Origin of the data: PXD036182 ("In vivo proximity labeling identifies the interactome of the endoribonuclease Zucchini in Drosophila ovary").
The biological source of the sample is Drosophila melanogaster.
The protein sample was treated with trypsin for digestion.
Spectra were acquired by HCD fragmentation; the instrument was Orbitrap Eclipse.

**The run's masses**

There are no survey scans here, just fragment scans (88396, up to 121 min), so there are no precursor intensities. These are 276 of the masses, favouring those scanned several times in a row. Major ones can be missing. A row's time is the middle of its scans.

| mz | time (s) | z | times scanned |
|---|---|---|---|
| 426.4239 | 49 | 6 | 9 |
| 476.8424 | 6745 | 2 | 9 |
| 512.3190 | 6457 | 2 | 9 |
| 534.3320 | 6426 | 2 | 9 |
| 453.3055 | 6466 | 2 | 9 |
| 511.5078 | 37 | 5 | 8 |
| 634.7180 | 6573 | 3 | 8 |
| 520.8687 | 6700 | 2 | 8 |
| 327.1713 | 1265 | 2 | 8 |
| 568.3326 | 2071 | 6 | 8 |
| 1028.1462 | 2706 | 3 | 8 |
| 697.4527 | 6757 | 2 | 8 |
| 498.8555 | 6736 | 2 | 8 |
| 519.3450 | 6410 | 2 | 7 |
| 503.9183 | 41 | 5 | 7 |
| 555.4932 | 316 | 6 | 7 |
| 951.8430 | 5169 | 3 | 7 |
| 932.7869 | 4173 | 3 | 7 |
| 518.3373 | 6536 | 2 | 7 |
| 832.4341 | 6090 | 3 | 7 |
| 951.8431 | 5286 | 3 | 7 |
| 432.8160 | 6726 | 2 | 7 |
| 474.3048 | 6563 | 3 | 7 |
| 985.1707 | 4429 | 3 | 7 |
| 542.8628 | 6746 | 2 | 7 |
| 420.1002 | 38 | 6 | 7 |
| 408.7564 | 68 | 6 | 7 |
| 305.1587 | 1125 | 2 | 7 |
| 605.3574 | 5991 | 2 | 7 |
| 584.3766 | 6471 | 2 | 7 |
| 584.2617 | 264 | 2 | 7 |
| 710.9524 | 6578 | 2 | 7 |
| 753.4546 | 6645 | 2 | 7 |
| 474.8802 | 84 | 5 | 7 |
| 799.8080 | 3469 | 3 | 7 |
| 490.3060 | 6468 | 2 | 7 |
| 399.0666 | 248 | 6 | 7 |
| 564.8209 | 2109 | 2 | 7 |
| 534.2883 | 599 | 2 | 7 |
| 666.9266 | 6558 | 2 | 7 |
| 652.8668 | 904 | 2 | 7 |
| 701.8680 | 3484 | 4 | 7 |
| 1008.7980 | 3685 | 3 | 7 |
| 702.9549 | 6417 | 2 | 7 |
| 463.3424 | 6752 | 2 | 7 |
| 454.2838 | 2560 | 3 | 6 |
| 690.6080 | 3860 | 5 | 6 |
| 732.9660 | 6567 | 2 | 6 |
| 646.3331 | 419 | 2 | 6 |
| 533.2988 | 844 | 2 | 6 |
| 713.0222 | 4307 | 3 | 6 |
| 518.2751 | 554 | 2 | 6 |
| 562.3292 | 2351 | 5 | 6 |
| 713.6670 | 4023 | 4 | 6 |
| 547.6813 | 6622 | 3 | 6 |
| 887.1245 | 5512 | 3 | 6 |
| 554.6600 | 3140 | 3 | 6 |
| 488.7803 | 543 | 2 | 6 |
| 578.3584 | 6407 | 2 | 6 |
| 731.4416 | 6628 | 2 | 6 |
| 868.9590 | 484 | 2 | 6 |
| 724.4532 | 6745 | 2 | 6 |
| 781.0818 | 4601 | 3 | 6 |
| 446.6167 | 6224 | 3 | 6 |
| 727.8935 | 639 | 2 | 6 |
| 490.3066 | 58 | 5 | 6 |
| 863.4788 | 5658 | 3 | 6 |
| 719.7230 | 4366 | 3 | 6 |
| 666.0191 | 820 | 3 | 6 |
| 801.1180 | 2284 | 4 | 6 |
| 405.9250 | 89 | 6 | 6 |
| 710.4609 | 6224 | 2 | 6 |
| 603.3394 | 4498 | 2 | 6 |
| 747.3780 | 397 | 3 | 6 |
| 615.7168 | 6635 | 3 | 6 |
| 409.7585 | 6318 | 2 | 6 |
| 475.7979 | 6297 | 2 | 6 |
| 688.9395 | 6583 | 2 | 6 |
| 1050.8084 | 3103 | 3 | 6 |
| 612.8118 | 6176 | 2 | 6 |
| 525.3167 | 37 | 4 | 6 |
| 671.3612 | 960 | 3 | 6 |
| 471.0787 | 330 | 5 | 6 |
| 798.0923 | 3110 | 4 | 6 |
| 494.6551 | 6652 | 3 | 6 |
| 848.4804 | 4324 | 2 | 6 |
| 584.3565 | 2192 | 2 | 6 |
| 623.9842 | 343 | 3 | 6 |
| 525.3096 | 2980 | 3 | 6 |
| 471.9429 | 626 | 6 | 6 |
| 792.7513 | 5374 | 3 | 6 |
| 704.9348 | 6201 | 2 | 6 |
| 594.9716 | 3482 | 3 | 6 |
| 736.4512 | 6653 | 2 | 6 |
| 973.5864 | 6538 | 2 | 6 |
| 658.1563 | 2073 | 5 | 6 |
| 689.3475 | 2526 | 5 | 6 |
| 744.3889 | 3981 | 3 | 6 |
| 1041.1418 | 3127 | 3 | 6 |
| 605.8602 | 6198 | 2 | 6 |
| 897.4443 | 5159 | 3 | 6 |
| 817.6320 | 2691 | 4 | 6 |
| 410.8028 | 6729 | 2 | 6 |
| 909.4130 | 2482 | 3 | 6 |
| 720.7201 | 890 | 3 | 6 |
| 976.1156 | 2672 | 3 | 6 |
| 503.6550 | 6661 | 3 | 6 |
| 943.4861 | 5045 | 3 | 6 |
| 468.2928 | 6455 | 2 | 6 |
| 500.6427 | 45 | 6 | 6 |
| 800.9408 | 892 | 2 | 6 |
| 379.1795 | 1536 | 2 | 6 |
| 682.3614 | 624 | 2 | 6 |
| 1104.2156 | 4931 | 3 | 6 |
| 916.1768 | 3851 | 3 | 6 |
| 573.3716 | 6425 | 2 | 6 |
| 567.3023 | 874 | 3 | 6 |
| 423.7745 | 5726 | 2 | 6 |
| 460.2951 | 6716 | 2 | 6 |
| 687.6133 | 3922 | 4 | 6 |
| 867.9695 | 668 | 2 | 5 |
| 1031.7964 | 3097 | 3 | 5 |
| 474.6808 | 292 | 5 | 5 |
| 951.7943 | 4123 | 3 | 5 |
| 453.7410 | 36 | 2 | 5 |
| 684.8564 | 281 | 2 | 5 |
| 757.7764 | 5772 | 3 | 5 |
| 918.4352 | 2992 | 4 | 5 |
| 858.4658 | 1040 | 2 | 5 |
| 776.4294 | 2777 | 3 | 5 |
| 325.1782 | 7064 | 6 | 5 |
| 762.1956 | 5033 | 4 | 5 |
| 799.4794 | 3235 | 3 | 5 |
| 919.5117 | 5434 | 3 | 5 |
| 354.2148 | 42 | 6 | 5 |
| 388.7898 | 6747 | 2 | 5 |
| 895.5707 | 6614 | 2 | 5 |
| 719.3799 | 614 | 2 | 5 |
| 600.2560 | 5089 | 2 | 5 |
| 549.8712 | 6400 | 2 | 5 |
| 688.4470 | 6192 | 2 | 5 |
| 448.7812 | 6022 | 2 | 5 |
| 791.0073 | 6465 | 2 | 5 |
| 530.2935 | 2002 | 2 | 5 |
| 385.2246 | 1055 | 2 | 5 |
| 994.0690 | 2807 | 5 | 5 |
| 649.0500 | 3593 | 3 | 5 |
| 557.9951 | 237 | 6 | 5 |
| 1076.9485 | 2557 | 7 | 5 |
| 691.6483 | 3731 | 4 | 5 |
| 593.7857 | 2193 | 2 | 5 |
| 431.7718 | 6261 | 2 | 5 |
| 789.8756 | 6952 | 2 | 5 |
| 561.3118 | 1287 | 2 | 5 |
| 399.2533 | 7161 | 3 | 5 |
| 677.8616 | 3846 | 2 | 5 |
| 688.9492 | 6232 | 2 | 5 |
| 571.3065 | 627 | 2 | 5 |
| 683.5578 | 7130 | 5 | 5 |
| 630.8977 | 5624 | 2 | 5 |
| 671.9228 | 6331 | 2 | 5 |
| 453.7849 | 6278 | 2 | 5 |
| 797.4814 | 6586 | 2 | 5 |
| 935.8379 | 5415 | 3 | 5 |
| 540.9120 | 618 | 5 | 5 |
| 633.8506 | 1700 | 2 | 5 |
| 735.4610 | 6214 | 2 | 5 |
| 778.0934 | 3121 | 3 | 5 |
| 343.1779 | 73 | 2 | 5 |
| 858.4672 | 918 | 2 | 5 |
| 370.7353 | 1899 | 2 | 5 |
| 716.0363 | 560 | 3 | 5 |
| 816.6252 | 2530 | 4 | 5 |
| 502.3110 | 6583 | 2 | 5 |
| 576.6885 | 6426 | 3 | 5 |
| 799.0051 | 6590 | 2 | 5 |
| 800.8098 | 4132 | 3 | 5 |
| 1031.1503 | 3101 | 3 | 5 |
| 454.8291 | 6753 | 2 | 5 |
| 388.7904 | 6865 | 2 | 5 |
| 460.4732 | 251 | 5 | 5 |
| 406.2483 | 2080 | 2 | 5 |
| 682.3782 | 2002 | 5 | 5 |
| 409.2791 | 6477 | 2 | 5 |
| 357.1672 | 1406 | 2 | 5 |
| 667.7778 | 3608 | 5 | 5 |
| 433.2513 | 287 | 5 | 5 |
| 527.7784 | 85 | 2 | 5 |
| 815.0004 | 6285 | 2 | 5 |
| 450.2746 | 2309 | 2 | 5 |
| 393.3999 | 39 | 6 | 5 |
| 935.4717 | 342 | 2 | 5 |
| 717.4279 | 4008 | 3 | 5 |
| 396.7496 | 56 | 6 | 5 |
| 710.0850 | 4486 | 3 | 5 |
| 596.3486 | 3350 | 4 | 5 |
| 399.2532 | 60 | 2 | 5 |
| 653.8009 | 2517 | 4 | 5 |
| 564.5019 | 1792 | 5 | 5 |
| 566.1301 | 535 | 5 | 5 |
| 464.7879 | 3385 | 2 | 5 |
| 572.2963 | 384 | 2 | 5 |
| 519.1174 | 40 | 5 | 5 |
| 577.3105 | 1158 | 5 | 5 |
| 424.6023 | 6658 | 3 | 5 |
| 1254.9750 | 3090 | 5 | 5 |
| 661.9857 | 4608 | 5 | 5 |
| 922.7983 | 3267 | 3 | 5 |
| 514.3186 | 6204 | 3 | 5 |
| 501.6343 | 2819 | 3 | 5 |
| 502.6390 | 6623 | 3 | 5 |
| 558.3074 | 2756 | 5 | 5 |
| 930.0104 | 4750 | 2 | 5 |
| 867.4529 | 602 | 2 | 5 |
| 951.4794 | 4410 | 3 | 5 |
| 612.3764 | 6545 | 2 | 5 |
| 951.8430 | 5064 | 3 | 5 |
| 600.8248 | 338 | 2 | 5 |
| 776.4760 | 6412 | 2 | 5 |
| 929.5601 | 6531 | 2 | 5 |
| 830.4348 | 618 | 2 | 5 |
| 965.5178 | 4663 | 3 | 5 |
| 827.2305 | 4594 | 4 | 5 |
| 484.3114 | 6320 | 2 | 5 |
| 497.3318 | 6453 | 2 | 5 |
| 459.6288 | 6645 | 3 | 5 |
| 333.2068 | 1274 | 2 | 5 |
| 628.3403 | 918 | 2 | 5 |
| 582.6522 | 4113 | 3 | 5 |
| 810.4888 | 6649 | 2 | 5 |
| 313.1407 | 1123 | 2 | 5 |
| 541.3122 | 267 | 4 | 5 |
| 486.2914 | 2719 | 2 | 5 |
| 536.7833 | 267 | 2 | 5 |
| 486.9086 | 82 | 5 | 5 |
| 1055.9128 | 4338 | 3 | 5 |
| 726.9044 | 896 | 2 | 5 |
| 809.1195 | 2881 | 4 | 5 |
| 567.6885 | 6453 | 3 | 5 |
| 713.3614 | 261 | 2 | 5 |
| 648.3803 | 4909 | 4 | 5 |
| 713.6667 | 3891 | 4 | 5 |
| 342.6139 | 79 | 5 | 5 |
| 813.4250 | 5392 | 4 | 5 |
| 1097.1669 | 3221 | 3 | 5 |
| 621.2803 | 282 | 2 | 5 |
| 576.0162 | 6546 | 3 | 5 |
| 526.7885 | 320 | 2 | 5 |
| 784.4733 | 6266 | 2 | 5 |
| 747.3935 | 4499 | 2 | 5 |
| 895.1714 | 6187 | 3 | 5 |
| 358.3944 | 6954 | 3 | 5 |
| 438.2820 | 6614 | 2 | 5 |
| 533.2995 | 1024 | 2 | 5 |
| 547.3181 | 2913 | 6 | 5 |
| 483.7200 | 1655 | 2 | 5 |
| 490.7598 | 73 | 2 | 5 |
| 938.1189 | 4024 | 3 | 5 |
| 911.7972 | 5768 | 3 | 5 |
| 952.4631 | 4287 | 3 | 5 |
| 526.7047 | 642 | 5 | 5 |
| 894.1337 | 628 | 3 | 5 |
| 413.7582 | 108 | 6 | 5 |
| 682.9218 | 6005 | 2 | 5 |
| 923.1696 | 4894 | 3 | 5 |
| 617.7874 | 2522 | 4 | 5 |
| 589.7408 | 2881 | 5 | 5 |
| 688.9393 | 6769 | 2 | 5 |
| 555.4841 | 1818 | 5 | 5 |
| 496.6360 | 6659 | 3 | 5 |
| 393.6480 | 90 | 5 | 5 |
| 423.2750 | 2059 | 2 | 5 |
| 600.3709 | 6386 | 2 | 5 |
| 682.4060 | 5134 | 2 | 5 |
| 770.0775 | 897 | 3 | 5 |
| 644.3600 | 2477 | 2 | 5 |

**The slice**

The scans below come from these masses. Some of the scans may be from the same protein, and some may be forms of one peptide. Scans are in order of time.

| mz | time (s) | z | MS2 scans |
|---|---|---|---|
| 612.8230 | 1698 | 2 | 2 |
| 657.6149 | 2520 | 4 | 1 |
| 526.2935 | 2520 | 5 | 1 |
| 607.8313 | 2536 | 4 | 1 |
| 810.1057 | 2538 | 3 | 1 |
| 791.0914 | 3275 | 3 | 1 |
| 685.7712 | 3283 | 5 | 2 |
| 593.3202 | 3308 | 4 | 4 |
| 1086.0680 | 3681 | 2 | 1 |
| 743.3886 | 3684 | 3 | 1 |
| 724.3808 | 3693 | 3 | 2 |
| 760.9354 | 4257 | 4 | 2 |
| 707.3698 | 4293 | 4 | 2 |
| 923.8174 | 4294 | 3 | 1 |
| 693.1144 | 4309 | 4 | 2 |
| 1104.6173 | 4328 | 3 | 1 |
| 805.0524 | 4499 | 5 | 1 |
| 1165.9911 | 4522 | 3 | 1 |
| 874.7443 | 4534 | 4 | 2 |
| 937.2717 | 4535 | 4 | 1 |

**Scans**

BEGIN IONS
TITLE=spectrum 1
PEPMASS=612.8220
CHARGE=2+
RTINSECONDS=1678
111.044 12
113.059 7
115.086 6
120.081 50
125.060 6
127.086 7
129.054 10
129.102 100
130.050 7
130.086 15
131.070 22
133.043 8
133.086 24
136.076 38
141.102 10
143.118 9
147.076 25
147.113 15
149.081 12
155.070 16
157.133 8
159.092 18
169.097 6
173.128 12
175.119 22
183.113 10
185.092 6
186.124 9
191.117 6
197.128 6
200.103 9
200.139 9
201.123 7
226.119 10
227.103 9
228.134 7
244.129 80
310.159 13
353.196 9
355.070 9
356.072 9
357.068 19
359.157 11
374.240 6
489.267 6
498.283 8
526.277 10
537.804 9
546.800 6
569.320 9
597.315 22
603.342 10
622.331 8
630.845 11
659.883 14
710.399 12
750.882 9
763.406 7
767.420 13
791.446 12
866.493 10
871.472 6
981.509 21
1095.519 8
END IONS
Sequence: AFIGHALGVDPQ
How sure: high
Runners-up: none found
From: Malate dehydrogenase, mitochondrial (Mdh2, Q9VEB1)
Ions assigned: 147.076 [y1]; 244.129 [y2]; 359.157 [y3]; 526.277 [b5]; 597.315 [b6]; 710.399 [b7]; 767.420 [b8]; 866.493 [b9]; 981.509 [b10]; 130.050 [y1-NH3]; 226.119 [y2-H2O]; 227.103 [y2-NH3]; 191.117 [a2]; 498.283 [a5]; 569.320 [a6]; 120.081 [immonium F]

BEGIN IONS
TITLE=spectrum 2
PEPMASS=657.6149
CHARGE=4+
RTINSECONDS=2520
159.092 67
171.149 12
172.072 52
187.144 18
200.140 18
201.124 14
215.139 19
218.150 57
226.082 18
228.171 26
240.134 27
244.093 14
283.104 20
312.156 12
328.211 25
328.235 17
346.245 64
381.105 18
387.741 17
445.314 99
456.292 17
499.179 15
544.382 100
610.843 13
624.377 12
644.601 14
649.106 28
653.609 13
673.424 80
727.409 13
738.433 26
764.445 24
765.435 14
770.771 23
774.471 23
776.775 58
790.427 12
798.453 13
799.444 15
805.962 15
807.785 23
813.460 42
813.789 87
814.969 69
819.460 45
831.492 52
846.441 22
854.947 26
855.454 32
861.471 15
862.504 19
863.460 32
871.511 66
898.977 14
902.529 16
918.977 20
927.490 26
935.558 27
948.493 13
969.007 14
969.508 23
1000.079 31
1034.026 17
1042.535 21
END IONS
Sequence: GNQDTIEKLTVRIQEAGTEVVKAK
How sure: high
Runners-up: none found
From: Malate dehydrogenase, mitochondrial (Mdh2, Q9VEB1)
Ions assigned: 218.150 [y2]; 346.245 [y3]; 445.314 [y4]; 544.382 [y5]; 673.424 [y6]; 774.471 [y7]; 387.741 [y7²⁺]; 831.492 [y8]; 902.529 [y9]; 764.445 [y14²⁺]; 814.969 [y15²⁺]; 871.511 [y16²⁺]; 935.558 [y17²⁺]; 1000.079 [y18²⁺]; 738.433 [y20³⁺]; 776.775 [y21³⁺]; 819.460 [y22³⁺]; 172.072 [b2]; 863.460 [b15²⁺]; 898.977 [b16²⁺]; 927.490 [b17²⁺]; 1042.535 [b19²⁺]; 200.140 [y2-H2O]; 201.124 [y2-NH3]; 328.235 [y3-H2O]; 328.211 [y6-H2O²⁺]; 805.962 [y15-H2O²⁺]; 862.504 [y16-H2O²⁺]; 283.104 [b3-NH3]; 499.179 [b5-NH3]; 790.427 [b14-NH3²⁺]; 854.947 [b15-NH3²⁺]; 918.977 [b17-NH3²⁺]; 969.007 [b18-H2O²⁺]; 969.508 [b18-NH3²⁺]; 1034.026 [b19-NH3²⁺]; 187.144 [int TI-CO]; 215.139 [int TI]; 228.171 [int VK]; 244.093 [int QD]; 855.454 [b15-NH3²⁺ 13C]

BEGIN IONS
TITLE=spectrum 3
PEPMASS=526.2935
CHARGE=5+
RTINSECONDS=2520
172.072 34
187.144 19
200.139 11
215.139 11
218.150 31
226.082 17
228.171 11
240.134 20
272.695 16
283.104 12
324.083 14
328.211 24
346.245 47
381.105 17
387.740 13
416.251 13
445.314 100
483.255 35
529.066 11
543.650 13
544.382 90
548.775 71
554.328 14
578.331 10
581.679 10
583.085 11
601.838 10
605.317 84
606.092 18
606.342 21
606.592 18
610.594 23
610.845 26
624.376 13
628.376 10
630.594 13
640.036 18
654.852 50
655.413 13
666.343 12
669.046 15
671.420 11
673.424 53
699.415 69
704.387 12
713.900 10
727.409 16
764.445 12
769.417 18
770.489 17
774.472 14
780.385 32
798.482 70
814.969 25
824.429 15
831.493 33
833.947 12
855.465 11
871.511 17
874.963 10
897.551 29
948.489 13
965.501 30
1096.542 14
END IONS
The same neutral mass as scan 2, at another charge and at about the same time. Recurring here: scan 2's y5, y6, y7, y7²⁺, y8, y14²⁺, y15²⁺ and y16²⁺.
Sequence: GNQDTIEKLTVRIQEAGTEVVKAK
How sure: fairly high
Runners-up: none found
From: Malate dehydrogenase, mitochondrial (Mdh2, Q9VEB1)
Ions assigned: 218.150 [y2]; 346.245 [y3]; 445.314 [y4]; 544.382 [y5]; 272.695 [y5²⁺]; 673.424 [y6]; 774.472 [y7]; 387.740 [y7²⁺]; 831.493 [y8]; 416.251 [y8²⁺]; 764.445 [y14²⁺]; 814.969 [y15²⁺]; 543.650 [y15³⁺]; 871.511 [y16²⁺]; 172.072 [b2]; 200.139 [y2-H2O]; 655.413 [y6-H2O]; 328.211 [y6-H2O²⁺]; 283.104 [b3-NH3]

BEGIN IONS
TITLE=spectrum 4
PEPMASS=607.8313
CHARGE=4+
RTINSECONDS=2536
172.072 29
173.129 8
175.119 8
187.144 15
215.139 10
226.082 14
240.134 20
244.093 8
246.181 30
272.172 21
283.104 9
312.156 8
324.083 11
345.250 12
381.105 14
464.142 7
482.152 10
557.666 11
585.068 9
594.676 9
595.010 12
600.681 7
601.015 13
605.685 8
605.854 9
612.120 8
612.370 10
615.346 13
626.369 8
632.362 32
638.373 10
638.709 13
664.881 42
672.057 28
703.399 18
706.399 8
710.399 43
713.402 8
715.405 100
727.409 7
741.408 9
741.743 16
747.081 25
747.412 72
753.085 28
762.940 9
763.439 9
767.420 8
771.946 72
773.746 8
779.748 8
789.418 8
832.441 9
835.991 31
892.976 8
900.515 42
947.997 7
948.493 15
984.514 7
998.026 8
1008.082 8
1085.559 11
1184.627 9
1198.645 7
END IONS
Compared with scan 2, the neutral mass is about 199.13 Da lighter. Recurring here: scan 2's b2. Moved by the same mass, divided by the ion's charge: that scan's y4 to 246.181 (y2 here), y5 to 345.250 (y3 here), y8 to 632.362 (y6 here), y9 to 703.399 (y7 here), y14²⁺ to 664.881 (y12²⁺ here).
Sequence: GNQDTIEKLTVRIQEAGTEVVK
How sure: high
Runners-up: none found
From: Malate dehydrogenase, mitochondrial (Mdh2, Q9VEB1)
Ions assigned: 246.181 [y2]; 345.250 [y3]; 173.129 [y3²⁺]; 632.362 [y6]; 703.399 [y7]; 832.441 [y8]; 615.346 [y11²⁺]; 664.881 [y12²⁺]; 715.405 [y13²⁺]; 771.946 [y14²⁺]; 835.991 [y15²⁺]; 557.666 [y15³⁺]; 900.515 [y16²⁺]; 600.681 [y16³⁺]; 638.373 [y17³⁺]; 672.057 [y18³⁺]; 710.399 [y19³⁺]; 753.085 [y20³⁺]; 172.072 [b2]; 706.399 [y13-H2O²⁺]; 762.940 [y14-H2O²⁺]; 763.439 [y14-NH3²⁺]; 283.104 [b3-NH3]; 187.144 [int TI-CO]; 215.139 [int TI]; 244.093 [int QD]; 601.015 [y16³⁺ 13C]; 638.709 [y17³⁺ 13C]

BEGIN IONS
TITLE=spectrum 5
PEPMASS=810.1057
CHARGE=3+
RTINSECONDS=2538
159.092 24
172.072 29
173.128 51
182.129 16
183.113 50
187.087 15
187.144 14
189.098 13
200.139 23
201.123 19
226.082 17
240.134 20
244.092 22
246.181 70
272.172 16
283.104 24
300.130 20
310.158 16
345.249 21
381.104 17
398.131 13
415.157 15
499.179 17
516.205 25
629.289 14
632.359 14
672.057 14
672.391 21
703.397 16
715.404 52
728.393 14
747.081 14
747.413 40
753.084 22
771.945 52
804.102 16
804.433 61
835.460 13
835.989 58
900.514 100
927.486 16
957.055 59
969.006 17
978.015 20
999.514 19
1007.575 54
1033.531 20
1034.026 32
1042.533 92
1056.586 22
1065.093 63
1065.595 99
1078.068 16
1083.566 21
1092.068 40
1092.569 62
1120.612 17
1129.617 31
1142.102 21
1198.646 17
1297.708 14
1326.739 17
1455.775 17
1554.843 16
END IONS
The same neutral mass as scan 4, at another charge and at about the same time. Recurring here: scan 4's y3²⁺, y6, y7, y13²⁺, y14²⁺, y15²⁺, y16²⁺ and y20³⁺.
Sequence: GNQDTIEKLTVRIQEAGTEVVK
How sure: high
Runners-up: none found
From: Malate dehydrogenase, mitochondrial (Mdh2, Q9VEB1)
Ions assigned: 246.181 [y2]; 345.249 [y3]; 173.128 [y3²⁺]; 632.359 [y6]; 703.397 [y7]; 715.404 [y13²⁺]; 771.945 [y14²⁺]; 835.989 [y15²⁺]; 900.514 [y16²⁺]; 957.055 [y17²⁺]; 1007.575 [y18²⁺]; 1065.093 [y19²⁺]; 753.084 [y20³⁺]; 172.072 [b2]; 300.130 [b3]; 415.157 [b4]; 516.205 [b5]; 629.289 [b6]; 999.514 [b9]; 927.486 [b17²⁺]; 978.015 [b18²⁺]; 1042.533 [b19²⁺]; 1092.068 [b20²⁺]; 1056.586 [y19-NH3²⁺]; 1120.612 [y20-NH3²⁺]; 283.104 [b3-NH3]; 398.131 [b4-NH3]; 499.179 [b5-NH3]; 969.006 [b18-H2O²⁺]; 1033.531 [b19-H2O²⁺]; 1034.026 [b19-NH3²⁺]; 804.102 [p-H2O³⁺]; 804.433 [p-NH3³⁺]; 183.113 [int TV-H2O]; 201.123 [int TV]; 244.092 [int QD]; 1065.595 [y19²⁺ 13C]; 1092.569 [b20²⁺ 13C]

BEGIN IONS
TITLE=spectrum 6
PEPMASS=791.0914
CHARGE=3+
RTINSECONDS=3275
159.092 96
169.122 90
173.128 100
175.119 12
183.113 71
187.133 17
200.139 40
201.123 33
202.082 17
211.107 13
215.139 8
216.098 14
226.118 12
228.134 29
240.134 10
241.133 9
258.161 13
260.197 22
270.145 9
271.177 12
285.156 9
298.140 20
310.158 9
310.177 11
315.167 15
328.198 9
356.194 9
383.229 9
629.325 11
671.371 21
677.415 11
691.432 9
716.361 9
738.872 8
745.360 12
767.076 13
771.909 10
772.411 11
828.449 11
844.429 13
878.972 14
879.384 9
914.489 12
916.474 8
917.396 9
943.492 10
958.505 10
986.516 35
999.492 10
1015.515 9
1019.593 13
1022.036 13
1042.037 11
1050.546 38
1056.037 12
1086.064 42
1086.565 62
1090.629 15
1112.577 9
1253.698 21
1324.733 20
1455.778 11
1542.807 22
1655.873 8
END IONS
Sequence: AKAGAGSATLSMAYAGARFAGSLLK selected as M+1
How sure: high
Runners-up: none found
From: Malate dehydrogenase, mitochondrial (Mdh2, Q9VEB1)
Ions assigned: 260.197 [y2]; 1019.593 [y10]; 1090.629 [y11]; 1253.698 [y12]; 1324.733 [y13]; 1455.778 [y14]; 1542.807 [y15]; 771.909 [y15²⁺]; 1655.873 [y16]; 878.972 [y17²⁺]; 914.489 [y18²⁺]; 986.516 [y20²⁺]; 1022.036 [y21²⁺]; 1050.546 [y22²⁺]; 1086.064 [y23²⁺]; 767.076 [y24³⁺]; 200.139 [b2]; 271.177 [b3]; 328.198 [b4]; 828.449 [b10]; 999.492 [b22²⁺]; 1056.037 [b23²⁺]; 1112.577 [b24²⁺]; 1042.037 [y22-NH3²⁺]; 183.113 [b2-NH3]; 216.098 [int AGS]; 772.411 [y15²⁺ 13C]; 1086.565 [y23²⁺ 13C]

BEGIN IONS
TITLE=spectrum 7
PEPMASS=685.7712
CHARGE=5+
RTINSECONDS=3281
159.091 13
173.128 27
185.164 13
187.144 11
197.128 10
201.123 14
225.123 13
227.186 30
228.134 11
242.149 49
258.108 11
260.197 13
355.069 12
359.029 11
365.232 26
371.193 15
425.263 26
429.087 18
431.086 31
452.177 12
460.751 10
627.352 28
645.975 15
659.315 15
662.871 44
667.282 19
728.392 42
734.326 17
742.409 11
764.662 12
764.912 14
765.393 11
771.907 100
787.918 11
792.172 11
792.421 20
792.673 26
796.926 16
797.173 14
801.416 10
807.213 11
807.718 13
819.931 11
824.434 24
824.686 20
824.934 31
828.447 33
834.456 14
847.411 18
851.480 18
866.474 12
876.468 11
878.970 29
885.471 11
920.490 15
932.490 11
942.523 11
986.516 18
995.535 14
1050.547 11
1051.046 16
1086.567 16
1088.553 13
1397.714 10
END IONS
Sequence: IQEAGTEVVKAKAGAGSATLSMAYAGARFAGSLLK
How sure: fairly high
Runners-up: none found
From: Malate dehydrogenase, mitochondrial (Mdh2, Q9VEB1)
Ions assigned: 260.197 [y2]; 187.144 [y3²⁺]; 627.352 [y12²⁺]; 662.871 [y13²⁺]; 728.392 [y14²⁺]; 771.907 [y15²⁺]; 828.447 [y16²⁺]; 878.970 [y17²⁺]; 986.516 [y20²⁺]; 1050.547 [y22²⁺]; 866.474 [y27³⁺]; 242.149 [b2]; 371.193 [b3]; 885.471 [b19²⁺]; 1051.046 [b22²⁺]; 1086.567 [b23²⁺]; 819.931 [y16-NH3²⁺]; 225.123 [b2-NH3]; 876.468 [b19-H2O²⁺]; 173.128 [int LS-CO]; 201.123 [int LS]; 258.108 [int QE]

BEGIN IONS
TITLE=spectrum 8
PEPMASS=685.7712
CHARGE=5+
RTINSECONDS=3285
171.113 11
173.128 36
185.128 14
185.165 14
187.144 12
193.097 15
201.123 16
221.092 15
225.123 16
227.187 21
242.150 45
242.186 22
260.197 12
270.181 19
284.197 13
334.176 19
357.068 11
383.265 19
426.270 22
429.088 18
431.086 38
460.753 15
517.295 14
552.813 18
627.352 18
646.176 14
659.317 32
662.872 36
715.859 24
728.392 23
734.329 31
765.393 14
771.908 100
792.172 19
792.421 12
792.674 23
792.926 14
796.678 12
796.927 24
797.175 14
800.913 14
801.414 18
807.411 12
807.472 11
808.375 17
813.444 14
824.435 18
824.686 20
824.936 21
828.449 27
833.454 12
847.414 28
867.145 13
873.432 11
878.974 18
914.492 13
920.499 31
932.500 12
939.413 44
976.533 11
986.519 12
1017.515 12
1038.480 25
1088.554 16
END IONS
The same precursor as scan 7 and at about the same time. The peaks in common include that scan's y3²⁺, y12²⁺, y13²⁺, y14²⁺, y15²⁺, y16²⁺, y17²⁺ and y20²⁺.
Sequence: IQEAGTEVVKAKAGAGSATLSMAYAGARFAGSLLK
How sure: fairly high
Runners-up: none found
From: Malate dehydrogenase, mitochondrial (Mdh2, Q9VEB1)
Ions assigned: 260.197 [y2]; 187.144 [y3²⁺]; 627.352 [y12²⁺]; 662.872 [y13²⁺]; 728.392 [y14²⁺]; 771.908 [y15²⁺]; 828.449 [y16²⁺]; 878.974 [y17²⁺]; 914.492 [y18²⁺]; 986.519 [y20²⁺]; 833.454 [y26³⁺]; 242.150 [b2]; 242.186 [y2-H2O]; 225.123 [b2-NH3]; 976.533 [b21-H2O²⁺]

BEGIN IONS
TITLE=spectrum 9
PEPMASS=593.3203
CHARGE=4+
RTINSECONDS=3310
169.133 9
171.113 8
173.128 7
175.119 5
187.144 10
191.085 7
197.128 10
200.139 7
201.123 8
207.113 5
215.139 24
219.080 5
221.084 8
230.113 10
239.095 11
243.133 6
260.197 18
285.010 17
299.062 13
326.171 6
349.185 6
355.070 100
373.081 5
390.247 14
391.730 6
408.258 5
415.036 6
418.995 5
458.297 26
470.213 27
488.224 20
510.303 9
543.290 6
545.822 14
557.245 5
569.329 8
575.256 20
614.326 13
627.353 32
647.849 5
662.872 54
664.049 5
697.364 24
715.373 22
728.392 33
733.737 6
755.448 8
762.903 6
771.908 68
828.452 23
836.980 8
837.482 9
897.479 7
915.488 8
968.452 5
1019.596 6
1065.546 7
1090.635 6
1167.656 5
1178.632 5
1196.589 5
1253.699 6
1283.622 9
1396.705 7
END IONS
Against scan 7, the neutral mass is about 1054.57 Da lighter. The peaks in common include that scan's y2, y3²⁺, y12²⁺, y13²⁺, y14²⁺ and y15²⁺.
Sequence: AKAGAGSATLSMAYAGARFAGSLLK
How sure: high
Runners-up: none found
From: Malate dehydrogenase, mitochondrial (Mdh2, Q9VEB1)
Ions assigned: 260.197 [y2]; 187.144 [y3²⁺]; 1019.596 [y10]; 510.303 [y10²⁺]; 1090.635 [y11]; 545.822 [y11²⁺]; 1253.699 [y12]; 627.353 [y12²⁺]; 662.872 [y13²⁺]; 728.392 [y14²⁺]; 771.908 [y15²⁺]; 200.139 [b2]; 543.290 [b7]; 614.326 [b8]; 715.373 [b9]; 828.452 [b10]; 915.488 [b11]; 762.903 [y15-H2O²⁺]; 697.364 [b9-H2O]; 349.185 [b9-H2O²⁺]; 897.479 [b11-H2O]; 173.128 [int LS-CO]; 191.085 [int SM-CO]; 197.128 [int TL-H2O]; 201.123 [int LS]; 215.139 [int TL]; 219.080 [int SM]

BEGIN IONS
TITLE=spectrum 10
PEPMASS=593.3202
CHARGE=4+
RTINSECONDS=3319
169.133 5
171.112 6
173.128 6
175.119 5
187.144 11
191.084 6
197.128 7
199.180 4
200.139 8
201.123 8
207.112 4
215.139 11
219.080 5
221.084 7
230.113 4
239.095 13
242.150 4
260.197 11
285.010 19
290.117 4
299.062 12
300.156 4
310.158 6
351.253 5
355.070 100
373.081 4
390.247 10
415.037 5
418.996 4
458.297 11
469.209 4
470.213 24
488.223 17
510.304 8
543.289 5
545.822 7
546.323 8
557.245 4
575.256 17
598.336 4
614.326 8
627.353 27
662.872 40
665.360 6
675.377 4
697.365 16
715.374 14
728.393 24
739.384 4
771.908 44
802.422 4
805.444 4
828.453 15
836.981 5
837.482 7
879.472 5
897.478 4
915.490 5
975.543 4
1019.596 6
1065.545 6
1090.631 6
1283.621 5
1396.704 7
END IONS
Same precursor as scan 9 and at about the same time. Recurring here: that scan's y10, y10²⁺, y11, y11²⁺, y12²⁺, y13²⁺, y14²⁺ and y15²⁺.
Sequence: AKAGAGSATLSMAYAGARFAGSLLK
How sure: high
Runners-up: none found
From: Malate dehydrogenase, mitochondrial (Mdh2, Q9VEB1)
Ions assigned: 260.197 [y2]; 187.144 [y3²⁺]; 1019.596 [y10]; 510.304 [y10²⁺]; 1090.631 [y11]; 545.822 [y11²⁺]; 627.353 [y12²⁺]; 662.872 [y13²⁺]; 728.393 [y14²⁺]; 771.908 [y15²⁺]; 200.139 [b2]; 543.289 [b7]; 614.326 [b8]; 715.374 [b9]; 828.453 [b10]; 915.490 [b11]; 697.365 [b9-H2O]; 897.478 [b11-H2O]; 290.117 [int SMA]; 546.323 [y11²⁺ 13C]

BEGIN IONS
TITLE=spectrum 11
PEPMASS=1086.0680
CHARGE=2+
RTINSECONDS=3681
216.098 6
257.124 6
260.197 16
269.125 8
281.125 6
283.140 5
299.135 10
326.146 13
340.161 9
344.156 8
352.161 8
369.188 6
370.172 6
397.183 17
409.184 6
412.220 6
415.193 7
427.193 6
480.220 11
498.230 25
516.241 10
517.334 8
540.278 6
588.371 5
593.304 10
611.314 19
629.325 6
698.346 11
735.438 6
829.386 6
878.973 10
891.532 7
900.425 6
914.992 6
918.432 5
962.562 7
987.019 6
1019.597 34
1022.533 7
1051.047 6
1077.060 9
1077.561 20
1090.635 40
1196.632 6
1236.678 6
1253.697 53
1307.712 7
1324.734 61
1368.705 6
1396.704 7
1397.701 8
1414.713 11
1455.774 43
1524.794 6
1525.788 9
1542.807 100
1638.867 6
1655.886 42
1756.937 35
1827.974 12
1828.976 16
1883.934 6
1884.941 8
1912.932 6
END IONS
Against scan 10, this peptide measures about 199.13 Da lighter. Recurring here: scan 10's y2, y10 and y11. Shifted by that mass: scan 10's b7 to 344.156 (b5 here), b8 to 415.193 (b6 here), b9 to 516.241 (b7 here), b10 to 629.325 (b8 here).
Sequence: AGAGSATLSMAYAGARFAGSLLK
How sure: high
Runners-up: none found
From: Malate dehydrogenase, mitochondrial (Mdh2, Q9VEB1)
Ions assigned: 260.197 [y2]; 517.334 [y5]; 588.371 [y6]; 735.438 [y7]; 891.532 [y8]; 1019.597 [y10]; 1090.635 [y11]; 1253.697 [y12]; 1324.734 [y13]; 1455.774 [y14]; 1542.807 [y15]; 1655.886 [y16]; 1756.937 [y17]; 878.973 [y17²⁺]; 1827.974 [y18]; 257.124 [b4]; 344.156 [b5]; 415.193 [b6]; 516.241 [b7]; 629.325 [b8]; 918.432 [b11]; 1236.678 [y12-NH3]; 1307.712 [y13-NH3]; 1524.794 [y15-H2O]; 1525.788 [y15-NH3]; 1638.867 [y16-NH3]; 326.146 [b5-H2O]; 397.183 [b6-H2O]; 498.230 [b7-H2O]; 611.314 [b8-H2O]; 698.346 [b9-H2O]; 829.386 [b10-H2O]; 900.425 [b11-H2O]; 1077.060 [p-H2O²⁺]; 1077.561 [p-NH3²⁺]; 216.098 [int AGS]; 1828.976 [y18 13C]

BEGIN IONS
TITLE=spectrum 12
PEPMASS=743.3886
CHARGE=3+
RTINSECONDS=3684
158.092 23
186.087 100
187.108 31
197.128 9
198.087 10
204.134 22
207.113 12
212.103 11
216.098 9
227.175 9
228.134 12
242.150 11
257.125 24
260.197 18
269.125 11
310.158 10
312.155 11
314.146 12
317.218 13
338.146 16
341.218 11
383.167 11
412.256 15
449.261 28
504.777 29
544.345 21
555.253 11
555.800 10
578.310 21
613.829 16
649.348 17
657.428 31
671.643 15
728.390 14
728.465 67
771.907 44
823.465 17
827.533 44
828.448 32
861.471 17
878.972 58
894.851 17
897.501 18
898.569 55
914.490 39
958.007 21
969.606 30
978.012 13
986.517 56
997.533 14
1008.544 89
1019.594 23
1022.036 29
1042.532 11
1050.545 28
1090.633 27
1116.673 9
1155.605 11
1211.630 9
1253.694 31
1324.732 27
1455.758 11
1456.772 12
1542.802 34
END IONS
Against scan 11, the neutral mass is about 57.02 Da heavier. The peaks in common include that scan's y2, y10, y11, y12, y13, y15 and y17²⁺. Shifted by that mass: that scan's b4 to 314.146.
Sequence: [+57.0215]-AGAGSATLSMAYAGARFAGSLLK
How sure: medium
Runners-up: none found
From: Malate dehydrogenase, mitochondrial (Mdh2, Q9VEB1), if the peptide is right
Ions assigned: 260.197 [y2]; 1019.594 [y10]; 1090.633 [y11]; 1253.694 [y12]; 1324.732 [y13]; 728.390 [y14²⁺]; 1542.802 [y15]; 771.907 [y15²⁺]; 828.448 [y16²⁺]; 878.972 [y17²⁺]; 914.490 [y18²⁺]; 958.007 [y19²⁺]; 986.517 [y20²⁺]; 1022.036 [y21²⁺]; 1050.545 [y22²⁺]; 186.087 [b2]; 257.125 [b3]; 314.146 [b4]; 978.012 [y20-NH3²⁺]; 383.167 [b5-H2O]; 555.253 [b7-H2O]; 158.092 [a2]; 198.087 [int AGS-H2O]; 216.098 [int AGS]; 227.175 [int LL]

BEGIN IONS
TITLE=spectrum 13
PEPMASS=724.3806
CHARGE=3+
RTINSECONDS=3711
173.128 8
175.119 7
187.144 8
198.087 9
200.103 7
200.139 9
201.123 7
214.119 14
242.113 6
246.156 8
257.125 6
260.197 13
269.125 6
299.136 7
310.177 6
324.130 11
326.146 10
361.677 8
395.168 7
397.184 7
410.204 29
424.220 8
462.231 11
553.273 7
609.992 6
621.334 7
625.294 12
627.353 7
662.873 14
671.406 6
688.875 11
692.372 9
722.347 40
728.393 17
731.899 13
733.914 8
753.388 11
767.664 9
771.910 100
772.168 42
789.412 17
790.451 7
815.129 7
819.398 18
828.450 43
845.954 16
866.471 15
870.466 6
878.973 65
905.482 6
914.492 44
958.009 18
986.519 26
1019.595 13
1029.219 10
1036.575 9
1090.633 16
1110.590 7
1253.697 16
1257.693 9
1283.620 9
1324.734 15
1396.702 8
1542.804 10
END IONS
The same neutral mass as scan 11, in a different charge state. Recurring here: scan 11's b4, y2, y10, y11, y12, y13, y15 and y17²⁺.
Sequence: AGAGSATLSMAYAGARFAGSLLK
How sure: high
Runners-up: none found
From: Malate dehydrogenase, mitochondrial (Mdh2, Q9VEB1)
Ions assigned: 260.197 [y2]; 187.144 [y3²⁺]; 1019.595 [y10]; 1090.633 [y11]; 1253.697 [y12]; 627.353 [y12²⁺]; 1324.734 [y13]; 662.873 [y13²⁺]; 728.393 [y14²⁺]; 1542.804 [y15]; 771.910 [y15²⁺]; 828.450 [y16²⁺]; 878.973 [y17²⁺]; 914.492 [y18²⁺]; 958.009 [y19²⁺]; 986.519 [y20²⁺]; 200.103 [b3]; 257.125 [b4]; 870.466 [y17-NH3²⁺]; 905.482 [y18-H2O²⁺]; 326.146 [b5-H2O]; 397.184 [b6-H2O]; 819.398 [b18-NH3²⁺]; 173.128 [int LS-CO]; 201.123 [int LS]

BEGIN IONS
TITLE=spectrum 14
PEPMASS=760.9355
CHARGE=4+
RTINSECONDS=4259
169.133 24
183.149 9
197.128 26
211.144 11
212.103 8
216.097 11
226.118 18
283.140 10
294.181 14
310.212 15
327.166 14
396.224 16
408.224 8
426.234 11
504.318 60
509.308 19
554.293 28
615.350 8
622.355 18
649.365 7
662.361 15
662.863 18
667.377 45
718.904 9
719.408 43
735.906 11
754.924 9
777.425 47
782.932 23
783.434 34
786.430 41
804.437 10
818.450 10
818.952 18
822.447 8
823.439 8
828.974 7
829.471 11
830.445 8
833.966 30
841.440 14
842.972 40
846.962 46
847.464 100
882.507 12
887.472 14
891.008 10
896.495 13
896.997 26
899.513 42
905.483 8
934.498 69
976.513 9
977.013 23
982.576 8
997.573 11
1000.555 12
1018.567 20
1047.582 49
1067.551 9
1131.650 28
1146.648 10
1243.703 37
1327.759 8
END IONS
Sequence: PQTVQIPVIGGHSGVTILPVLSQSQPLFK
How sure: high
Runners-up: none found
From: Malate dehydrogenase, mitochondrial (Mdh2, Q9VEB1)
Ions assigned: 294.181 [y2]; 504.318 [y4]; 719.408 [y6]; 847.464 [y7]; 934.498 [y8]; 1047.582 [y9]; 1146.648 [y10]; 1243.703 [y11]; 622.355 [y11²⁺]; 226.118 [b2]; 327.166 [b3]; 426.234 [b4]; 554.293 [b5]; 667.377 [b6]; 735.906 [b15²⁺]; 786.430 [b16²⁺]; 842.972 [b17²⁺]; 899.513 [b18²⁺]; 997.573 [b20²⁺]; 615.350 [y5-NH3]; 830.445 [y7-NH3]; 408.224 [b4-H2O]; 649.365 [b6-H2O]; 777.425 [b16-H2O²⁺]; 833.966 [b17-H2O²⁺]; 891.008 [b18-NH3²⁺]; 169.133 [int PV-CO]; 183.149 [int IP-CO]; 197.128 [int PV]; 211.144 [int IP]; 216.097 [int SQ]; 310.212 [int IPV]

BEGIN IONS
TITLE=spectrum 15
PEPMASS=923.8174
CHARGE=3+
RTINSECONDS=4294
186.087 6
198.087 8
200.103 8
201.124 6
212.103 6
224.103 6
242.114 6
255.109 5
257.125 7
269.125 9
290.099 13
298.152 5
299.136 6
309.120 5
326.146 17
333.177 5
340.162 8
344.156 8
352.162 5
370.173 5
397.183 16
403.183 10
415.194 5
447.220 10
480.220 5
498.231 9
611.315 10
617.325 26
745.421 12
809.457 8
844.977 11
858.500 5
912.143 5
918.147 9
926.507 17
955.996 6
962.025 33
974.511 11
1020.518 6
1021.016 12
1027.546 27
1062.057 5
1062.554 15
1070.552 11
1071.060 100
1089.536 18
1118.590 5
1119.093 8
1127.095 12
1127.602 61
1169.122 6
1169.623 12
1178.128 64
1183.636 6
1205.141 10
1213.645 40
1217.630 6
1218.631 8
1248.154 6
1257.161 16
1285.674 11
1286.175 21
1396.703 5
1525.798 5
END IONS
Against scan 11, this peptide measures about 598.31 Da heavier. Recurring here: scan 11's b4, b5 and b6. Shifted by that mass, divided by the ion's charge: scan 11's y2 to 858.500 (y8 here), y17²⁺ to 1178.128 (y23²⁺ here).
Sequence: AGAGSATLSMAYAGARFAGSLLKGLNGEK
How sure: high
Runners-up: none found
From: Malate dehydrogenase, mitochondrial (Mdh2, Q9VEB1)
Ions assigned: 333.177 [y3]; 447.220 [y4]; 617.325 [y6]; 745.421 [y7]; 858.500 [y8]; 809.457 [y16²⁺]; 844.977 [y17²⁺]; 926.507 [y18²⁺]; 962.025 [y19²⁺]; 1027.546 [y20²⁺]; 1071.060 [y21²⁺]; 1127.602 [y22²⁺]; 1178.128 [y23²⁺]; 1213.645 [y24²⁺]; 1257.161 [y25²⁺]; 1285.674 [y26²⁺]; 200.103 [b3]; 257.125 [b4]; 344.156 [b5]; 415.194 [b6]; 1062.057 [y21-H2O²⁺]; 1062.554 [y21-NH3²⁺]; 1118.590 [y22-H2O²⁺]; 1119.093 [y22-NH3²⁺]; 1169.122 [y23-H2O²⁺]; 1169.623 [y23-NH3²⁺]; 1205.141 [y24-NH3²⁺]; 1248.154 [y25-H2O²⁺]; 326.146 [b5-H2O]; 397.183 [b6-H2O]; 498.231 [b7-H2O]; 611.315 [b8-H2O]; 918.147 [p-NH3³⁺]; 186.087 [int GAG]; 201.124 [int LS]; 1286.175 [y26²⁺ 13C]

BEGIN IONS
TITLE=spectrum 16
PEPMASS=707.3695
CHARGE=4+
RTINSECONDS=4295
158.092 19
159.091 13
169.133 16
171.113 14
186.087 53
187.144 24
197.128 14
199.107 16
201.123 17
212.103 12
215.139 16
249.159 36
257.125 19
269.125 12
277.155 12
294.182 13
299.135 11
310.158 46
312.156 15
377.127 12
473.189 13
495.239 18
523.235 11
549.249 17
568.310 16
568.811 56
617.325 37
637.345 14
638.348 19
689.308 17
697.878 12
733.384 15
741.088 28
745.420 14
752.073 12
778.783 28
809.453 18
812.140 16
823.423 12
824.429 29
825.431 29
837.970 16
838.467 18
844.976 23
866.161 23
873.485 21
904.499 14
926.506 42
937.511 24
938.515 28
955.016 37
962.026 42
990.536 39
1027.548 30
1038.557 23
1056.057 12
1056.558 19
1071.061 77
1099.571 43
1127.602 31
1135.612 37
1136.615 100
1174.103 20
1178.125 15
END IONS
Sequence: not identified

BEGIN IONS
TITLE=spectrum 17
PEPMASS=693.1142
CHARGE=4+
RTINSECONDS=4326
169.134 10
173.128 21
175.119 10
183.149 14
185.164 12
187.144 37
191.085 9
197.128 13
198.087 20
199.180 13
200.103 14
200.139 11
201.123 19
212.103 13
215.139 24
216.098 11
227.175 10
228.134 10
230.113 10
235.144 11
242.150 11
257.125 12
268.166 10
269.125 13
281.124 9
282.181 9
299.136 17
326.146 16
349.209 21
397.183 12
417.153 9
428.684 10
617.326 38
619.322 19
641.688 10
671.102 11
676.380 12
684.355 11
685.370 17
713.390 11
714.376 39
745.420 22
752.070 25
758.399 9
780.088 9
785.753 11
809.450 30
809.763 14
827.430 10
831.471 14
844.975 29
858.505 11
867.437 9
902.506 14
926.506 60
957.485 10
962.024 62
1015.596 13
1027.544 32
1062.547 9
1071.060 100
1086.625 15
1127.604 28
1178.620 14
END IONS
Same neutral mass as scan 15, in a different charge state. Recurring here: that scan's y8, y16²⁺, y17²⁺, y18²⁺, y19²⁺, y20²⁺, y21²⁺ and y22²⁺.
Sequence: AGAGSATLSMAYAGARFAGSLLKGLNGEK
How sure: fairly high
Runners-up: none found
From: Malate dehydrogenase, mitochondrial (Mdh2, Q9VEB1)
Ions assigned: 617.326 [y6]; 745.420 [y7]; 858.505 [y8]; 809.450 [y16²⁺]; 844.975 [y17²⁺]; 926.506 [y18²⁺]; 962.024 [y19²⁺]; 641.688 [y19³⁺]; 1027.544 [y20²⁺]; 685.370 [y20³⁺]; 1071.060 [y21²⁺]; 714.376 [y21³⁺]; 1127.604 [y22²⁺]; 752.070 [y22³⁺]; 785.753 [y23³⁺]; 200.103 [b3]; 257.125 [b4]; 1062.547 [y21-NH3²⁺]; 326.146 [b5-H2O]; 397.183 [b6-H2O]; 173.128 [int LS-CO]; 187.144 [int TL-CO]; 197.128 [int TL-H2O]; 198.087 [int AGS-H2O]; 199.180 [int LL-CO]; 200.139 [int LN-CO]; 201.123 [int LS]; 215.139 [int TL]; 216.098 [int AGS]; 227.175 [int LL]; 228.134 [int LN]

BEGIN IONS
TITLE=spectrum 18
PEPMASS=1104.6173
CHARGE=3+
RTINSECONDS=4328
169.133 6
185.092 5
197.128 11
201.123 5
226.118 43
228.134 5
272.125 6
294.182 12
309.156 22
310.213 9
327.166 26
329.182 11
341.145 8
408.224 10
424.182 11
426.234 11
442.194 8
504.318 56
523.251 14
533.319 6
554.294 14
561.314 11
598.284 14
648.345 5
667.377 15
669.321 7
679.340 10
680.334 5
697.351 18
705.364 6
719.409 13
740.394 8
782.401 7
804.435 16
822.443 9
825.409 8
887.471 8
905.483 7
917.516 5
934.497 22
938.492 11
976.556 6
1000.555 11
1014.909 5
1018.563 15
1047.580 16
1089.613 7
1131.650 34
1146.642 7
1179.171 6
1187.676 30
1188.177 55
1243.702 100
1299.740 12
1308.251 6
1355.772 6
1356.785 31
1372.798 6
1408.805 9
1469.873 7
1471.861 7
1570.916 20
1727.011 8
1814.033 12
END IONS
Compared with scan 14, this peptide measures about 271.12 Da heavier. The peaks in common include scan 14's y2, y4, y6, y8, y9, y10 and y11. Shifted by that mass: that scan's b3 to 598.284 (b6 here), b4 to 697.351 (b7 here), b5 to 825.409 (b8 here), b6 to 938.492 (b9 here).
Sequence: GVDPQTVQIPVIGGHSGVTILPVLSQSQPLFK
How sure: high
Runners-up: none found
From: Malate dehydrogenase, mitochondrial (Mdh2, Q9VEB1)
Ions assigned: 294.182 [y2]; 504.318 [y4]; 719.409 [y6]; 934.497 [y8]; 1047.580 [y9]; 1146.642 [y10]; 1243.702 [y11]; 1356.785 [y12]; 1469.873 [y13]; 1570.916 [y14]; 1727.011 [y16]; 1814.033 [y17]; 1089.613 [y21²⁺]; 1187.676 [y23²⁺]; 1308.251 [y25²⁺]; 272.125 [b3]; 598.284 [b6]; 697.351 [b7]; 825.409 [b8]; 938.492 [b9]; 1179.171 [y23-NH3²⁺]; 1299.740 [y25-NH3²⁺]; 679.340 [b7-H2O]; 169.133 [int PV-CO]; 197.128 [int PV]; 201.123 [int TV]; 226.118 [int PQ]; 228.134 [int VQ]; 309.156 [int PQT-H2O]; 310.213 [int IPV]; 327.166 [int PQT]; 329.182 [int QTV]; 341.145 [int DPQ]; 426.234 [int PQTV]; 442.194 [int DPQT]; 554.294 [int PQTVQ]; 561.314 [int PVIGGH]; 667.377 [int PQTVQI]; 1188.177 [y23²⁺ 13C]

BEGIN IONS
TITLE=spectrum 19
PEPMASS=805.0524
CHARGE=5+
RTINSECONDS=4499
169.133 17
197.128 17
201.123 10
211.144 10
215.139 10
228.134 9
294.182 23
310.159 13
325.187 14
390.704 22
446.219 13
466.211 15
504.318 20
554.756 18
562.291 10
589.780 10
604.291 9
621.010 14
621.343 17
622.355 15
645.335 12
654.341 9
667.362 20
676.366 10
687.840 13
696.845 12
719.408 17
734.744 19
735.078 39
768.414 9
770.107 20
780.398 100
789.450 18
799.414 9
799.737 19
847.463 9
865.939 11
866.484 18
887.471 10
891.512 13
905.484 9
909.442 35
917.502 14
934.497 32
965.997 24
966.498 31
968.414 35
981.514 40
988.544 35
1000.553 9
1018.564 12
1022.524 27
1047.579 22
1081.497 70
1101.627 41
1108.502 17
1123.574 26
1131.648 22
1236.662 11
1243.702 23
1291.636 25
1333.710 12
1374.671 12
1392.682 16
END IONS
Compared with scan 18, the neutral mass is about 709.40 Da heavier. The peaks in common include that scan's y2, y4, y6, y8, y9 and y11. Shifted by that mass: that scan's b3 to 981.514 (b10 here).
Sequence: AFIGHALGVDPQTVQIPVIGGHSGVTILPVLSQSQPLFK
How sure: fairly high
Runners-up: none found
From: Malate dehydrogenase, mitochondrial (Mdh2, Q9VEB1)
Ions assigned: 294.182 [y2]; 504.318 [y4]; 719.408 [y6]; 847.463 [y7]; 934.497 [y8]; 1047.579 [y9]; 1243.702 [y11]; 622.355 [y11²⁺]; 866.484 [b9]; 981.514 [b10]; 654.341 [b13²⁺]; 645.335 [b13-H2O²⁺]; 228.134 [int IGG]

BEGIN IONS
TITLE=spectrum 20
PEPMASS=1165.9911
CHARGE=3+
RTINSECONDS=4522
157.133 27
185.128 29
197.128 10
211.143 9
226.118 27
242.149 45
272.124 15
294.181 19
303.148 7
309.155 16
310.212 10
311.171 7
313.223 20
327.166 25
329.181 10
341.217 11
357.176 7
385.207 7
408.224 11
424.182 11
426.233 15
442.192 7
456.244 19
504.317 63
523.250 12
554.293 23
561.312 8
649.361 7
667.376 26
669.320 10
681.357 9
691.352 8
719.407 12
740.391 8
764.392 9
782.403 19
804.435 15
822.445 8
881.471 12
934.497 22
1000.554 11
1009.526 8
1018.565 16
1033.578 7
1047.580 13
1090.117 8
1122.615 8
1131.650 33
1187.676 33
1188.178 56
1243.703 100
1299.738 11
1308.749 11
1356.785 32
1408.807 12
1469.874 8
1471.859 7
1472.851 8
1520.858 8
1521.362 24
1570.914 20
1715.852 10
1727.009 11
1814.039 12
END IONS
Against scan 18, this peptide measures about 184.12 Da heavier. The peaks in common include scan 18's y9, y11, y12, y13, y14, y16, y17 and y23²⁺. Shifted by that mass: that scan's b3 to 456.244 (b5 here), b6 to 782.403 (b8 here), b7 to 881.471 (b9 here), b8 to 1009.526 (b10 here), b9 to 1122.615 (b11 here).
Sequence: ALGVDPQTVQIPVIGGHSGVTILPVLSQSQPLFK
How sure: high
Runners-up: none found
From: Malate dehydrogenase, mitochondrial (Mdh2, Q9VEB1)
Ions assigned: 294.181 [y2]; 504.317 [y4]; 719.407 [y6]; 934.497 [y8]; 1047.580 [y9]; 1243.703 [y11]; 1356.785 [y12]; 1469.874 [y13]; 1570.914 [y14]; 1727.009 [y16]; 1814.039 [y17]; 1187.676 [y23²⁺]; 1520.858 [y29²⁺]; 185.128 [b2]; 242.149 [b3]; 341.217 [b4]; 456.244 [b5]; 681.357 [b7]; 782.403 [b8]; 881.471 [b9]; 1009.526 [b10]; 1122.615 [b11]; 1299.738 [y25-NH3²⁺]; 764.392 [b8-H2O]; 157.133 [a2]; 313.223 [a4]; 197.128 [int PV]; 211.143 [int IP]; 226.118 [int PQ]; 272.124 [int GVD]; 309.155 [int PQT-H2O]; 310.212 [int IPV]; 311.171 [int QTV-H2O]; 327.166 [int PQT]; 329.181 [int QTV]; 385.207 [int LGVD]; 426.233 [int PQTV]; 442.192 [int DPQT]; 554.293 [int PQTVQ]; 561.312 [int PVIGGH]; 667.376 [int PQTVQI]; 1188.178 [y23²⁺ 13C]; 1521.362 [y29²⁺ 13C]

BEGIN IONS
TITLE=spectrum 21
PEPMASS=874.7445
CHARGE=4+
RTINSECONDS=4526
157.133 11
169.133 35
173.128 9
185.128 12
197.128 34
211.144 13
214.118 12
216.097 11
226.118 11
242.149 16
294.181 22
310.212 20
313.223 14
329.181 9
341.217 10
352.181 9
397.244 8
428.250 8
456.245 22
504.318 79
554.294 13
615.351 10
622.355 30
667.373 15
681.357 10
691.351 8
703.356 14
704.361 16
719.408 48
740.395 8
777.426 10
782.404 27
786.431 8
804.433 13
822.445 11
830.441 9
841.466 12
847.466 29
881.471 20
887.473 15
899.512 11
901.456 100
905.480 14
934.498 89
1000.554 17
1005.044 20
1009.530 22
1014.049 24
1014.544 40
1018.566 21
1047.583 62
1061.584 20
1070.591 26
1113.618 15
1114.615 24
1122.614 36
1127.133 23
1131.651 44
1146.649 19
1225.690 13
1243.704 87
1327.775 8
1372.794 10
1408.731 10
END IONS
Same neutral mass as scan 20, at another charge and at about the same time. The peaks in common include scan 20's b10, b11, y2, y4, y6, y8, y9 and y11.
Sequence: ALGVDPQTVQIPVIGGHSGVTILPVLSQSQPLFK
How sure: high
Runners-up: none found
From: Malate dehydrogenase, mitochondrial (Mdh2, Q9VEB1)
Ions assigned: 294.181 [y2]; 504.318 [y4]; 719.408 [y6]; 847.466 [y7]; 934.498 [y8]; 1047.583 [y9]; 1146.649 [y10]; 1243.704 [y11]; 622.355 [y11²⁺]; 185.128 [b2]; 242.149 [b3]; 341.217 [b4]; 456.245 [b5]; 681.357 [b7]; 782.404 [b8]; 881.471 [b9]; 1009.530 [b10]; 1122.614 [b11]; 1014.049 [b21²⁺]; 1070.591 [b22²⁺]; 1127.133 [b23²⁺]; 615.351 [y5-NH3]; 830.441 [y7-NH3]; 1225.690 [y11-H2O]; 905.480 [b19-NH3²⁺]; 1005.044 [b21-H2O²⁺]; 1061.584 [b22-H2O²⁺]; 157.133 [a2]; 313.223 [a4]; 428.250 [a5]; 169.133 [int PV-CO]; 197.128 [int PV]; 211.144 [int IP]; 216.097 [int SQ]; 226.118 [int PQ]; 310.212 [int IPV]; 329.181 [int QTV]; 397.244 [int PVLS]; 554.294 [int PQTVQ]; 667.373 [int PQTVQI]; 1014.544 [b21²⁺ 13C]

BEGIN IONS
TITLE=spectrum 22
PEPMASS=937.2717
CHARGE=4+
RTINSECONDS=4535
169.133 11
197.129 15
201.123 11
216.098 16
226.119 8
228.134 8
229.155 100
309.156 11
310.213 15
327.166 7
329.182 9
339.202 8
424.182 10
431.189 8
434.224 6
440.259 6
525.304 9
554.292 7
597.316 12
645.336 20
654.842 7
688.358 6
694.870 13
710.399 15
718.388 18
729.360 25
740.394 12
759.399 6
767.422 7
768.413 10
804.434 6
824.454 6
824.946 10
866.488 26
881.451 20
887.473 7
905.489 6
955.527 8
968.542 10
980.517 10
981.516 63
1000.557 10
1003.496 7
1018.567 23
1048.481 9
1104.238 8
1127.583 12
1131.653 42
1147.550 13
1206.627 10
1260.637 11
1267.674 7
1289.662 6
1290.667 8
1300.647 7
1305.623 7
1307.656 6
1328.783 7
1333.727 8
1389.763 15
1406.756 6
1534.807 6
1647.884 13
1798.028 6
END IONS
Compared with scan 19, this peptide measures about 275.17 Da lighter. Recurring here: that scan's b9 and b10. Moved by the same mass: that scan's y4 to 229.155 (y2 here), y11 to 968.542 (y9 here).
Sequence: AFIGHALGVDPQTVQIPVIGGHSGVTILPVLSQSQPL
How sure: fairly high
Runners-up: none found
From: Malate dehydrogenase, mitochondrial (Mdh2, Q9VEB1)
Ions assigned: 229.155 [y2]; 968.542 [y9]; 597.316 [b6]; 710.399 [b7]; 767.422 [b8]; 866.488 [b9]; 981.516 [b10]; 1206.627 [b12]; 1406.756 [b14]; 1534.807 [b15]; 1647.884 [b16]; 824.454 [b16²⁺]; 1389.763 [b28²⁺]; 339.202 [y3-H2O]; 554.292 [y5-H2O]; 1289.662 [b13-H2O]; 645.336 [b13-H2O²⁺]; 694.870 [b14-H2O²⁺]; 759.399 [b15-NH3²⁺]; 1267.674 [b26-H2O²⁺]; 169.133 [int PV-CO]; 197.129 [int PV]; 201.123 [int TV]; 216.098 [int SQ]; 226.119 [int PQ]; 228.134 [int VQ]; 309.156 [int PQT-H2O]; 310.213 [int IPV]; 327.166 [int PQT]; 329.182 [int QTV]; 431.189 [int SQSQ]; 525.304 [int PVLSQ]; 1290.667 [b13-H2O 13C]

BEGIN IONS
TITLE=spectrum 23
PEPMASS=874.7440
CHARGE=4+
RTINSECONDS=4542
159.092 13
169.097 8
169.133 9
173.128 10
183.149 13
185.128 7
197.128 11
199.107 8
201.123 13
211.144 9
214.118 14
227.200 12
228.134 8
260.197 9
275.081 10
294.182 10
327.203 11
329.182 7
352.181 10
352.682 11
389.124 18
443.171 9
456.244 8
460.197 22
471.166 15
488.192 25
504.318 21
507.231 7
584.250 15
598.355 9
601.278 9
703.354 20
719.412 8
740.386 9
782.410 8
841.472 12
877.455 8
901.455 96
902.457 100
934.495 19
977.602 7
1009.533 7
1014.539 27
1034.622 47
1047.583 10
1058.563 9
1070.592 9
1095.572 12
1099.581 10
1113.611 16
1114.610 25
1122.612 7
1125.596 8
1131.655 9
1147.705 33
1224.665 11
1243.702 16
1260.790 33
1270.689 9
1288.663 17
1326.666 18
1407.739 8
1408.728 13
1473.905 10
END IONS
The same precursor as scan 21 and at about the same time. Recurring here: that scan's b11, b22²⁺, y2, y4, y6, y8, y9 and y11.
Sequence: ALGVDPQTVQIPVIGGHSGVTILPVLSQSQPLFK
How sure: fairly high
Runners-up: none found
From: Malate dehydrogenase, mitochondrial (Mdh2, Q9VEB1)
Ions assigned: 294.182 [y2]; 504.318 [y4]; 719.412 [y6]; 934.495 [y8]; 1047.583 [y9]; 1243.702 [y11]; 185.128 [b2]; 456.244 [b5]; 782.410 [b8]; 1009.533 [b10]; 1122.612 [b11]; 1070.592 [b22²⁺]

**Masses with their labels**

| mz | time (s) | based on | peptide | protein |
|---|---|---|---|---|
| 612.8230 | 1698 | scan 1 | AFIGHALGVDPQ | Mdh2 |
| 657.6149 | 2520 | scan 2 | GNQDTIEKLTVRIQEAGTEVVKAK | Mdh2 |
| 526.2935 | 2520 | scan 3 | GNQDTIEKLTVRIQEAGTEVVKAK | Mdh2 |
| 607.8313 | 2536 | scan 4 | GNQDTIEKLTVRIQEAGTEVVK | Mdh2 |
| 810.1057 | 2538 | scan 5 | GNQDTIEKLTVRIQEAGTEVVK | Mdh2 |
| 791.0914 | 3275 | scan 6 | AKAGAGSATLSMAYAGARFAGSLLK selected as M+1 | Mdh2 |
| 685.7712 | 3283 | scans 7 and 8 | IQEAGTEVVKAKAGAGSATLSMAYAGARFAGSLLK | Mdh2 |
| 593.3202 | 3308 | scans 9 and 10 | AKAGAGSATLSMAYAGARFAGSLLK | Mdh2 |
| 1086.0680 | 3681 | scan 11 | AGAGSATLSMAYAGARFAGSLLK | Mdh2 |
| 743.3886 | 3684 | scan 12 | [+57.0215]-AGAGSATLSMAYAGARFAGSLLK (uncertain) | Mdh2, if the peptide is right |
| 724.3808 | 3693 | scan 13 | AGAGSATLSMAYAGARFAGSLLK | Mdh2 |
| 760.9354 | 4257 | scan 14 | PQTVQIPVIGGHSGVTILPVLSQSQPLFK | Mdh2 |
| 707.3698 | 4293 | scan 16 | unlabelled | - |
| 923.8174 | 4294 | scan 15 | AGAGSATLSMAYAGARFAGSLLKGLNGEK | Mdh2 |
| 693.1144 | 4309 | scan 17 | AGAGSATLSMAYAGARFAGSLLKGLNGEK | Mdh2 |
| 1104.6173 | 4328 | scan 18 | GVDPQTVQIPVIGGHSGVTILPVLSQSQPLFK | Mdh2 |
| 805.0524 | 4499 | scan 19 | AFIGHALGVDPQTVQIPVIGGHSGVTILPVLSQSQPLFK | Mdh2 |
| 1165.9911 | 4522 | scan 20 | ALGVDPQTVQIPVIGGHSGVTILPVLSQSQPLFK | Mdh2 |
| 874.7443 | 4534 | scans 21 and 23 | ALGVDPQTVQIPVIGGHSGVTILPVLSQSQPLFK | Mdh2 |
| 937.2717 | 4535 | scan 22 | AFIGHALGVDPQTVQIPVIGGHSGVTILPVLSQSQPL | Mdh2 |

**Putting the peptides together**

- Scans 1, 2, 3, 4, 5, 6, 7, 8, 9, 10, 11, 13, 14, 15, 17, 18, 19, 20, 21, 22 and 23: 12 peptides of Malate dehydrogenase, mitochondrial (Mdh2, Q9VEB1). These scans cover residues 179-270 of its 336 residues. Scan 12 may belong here too.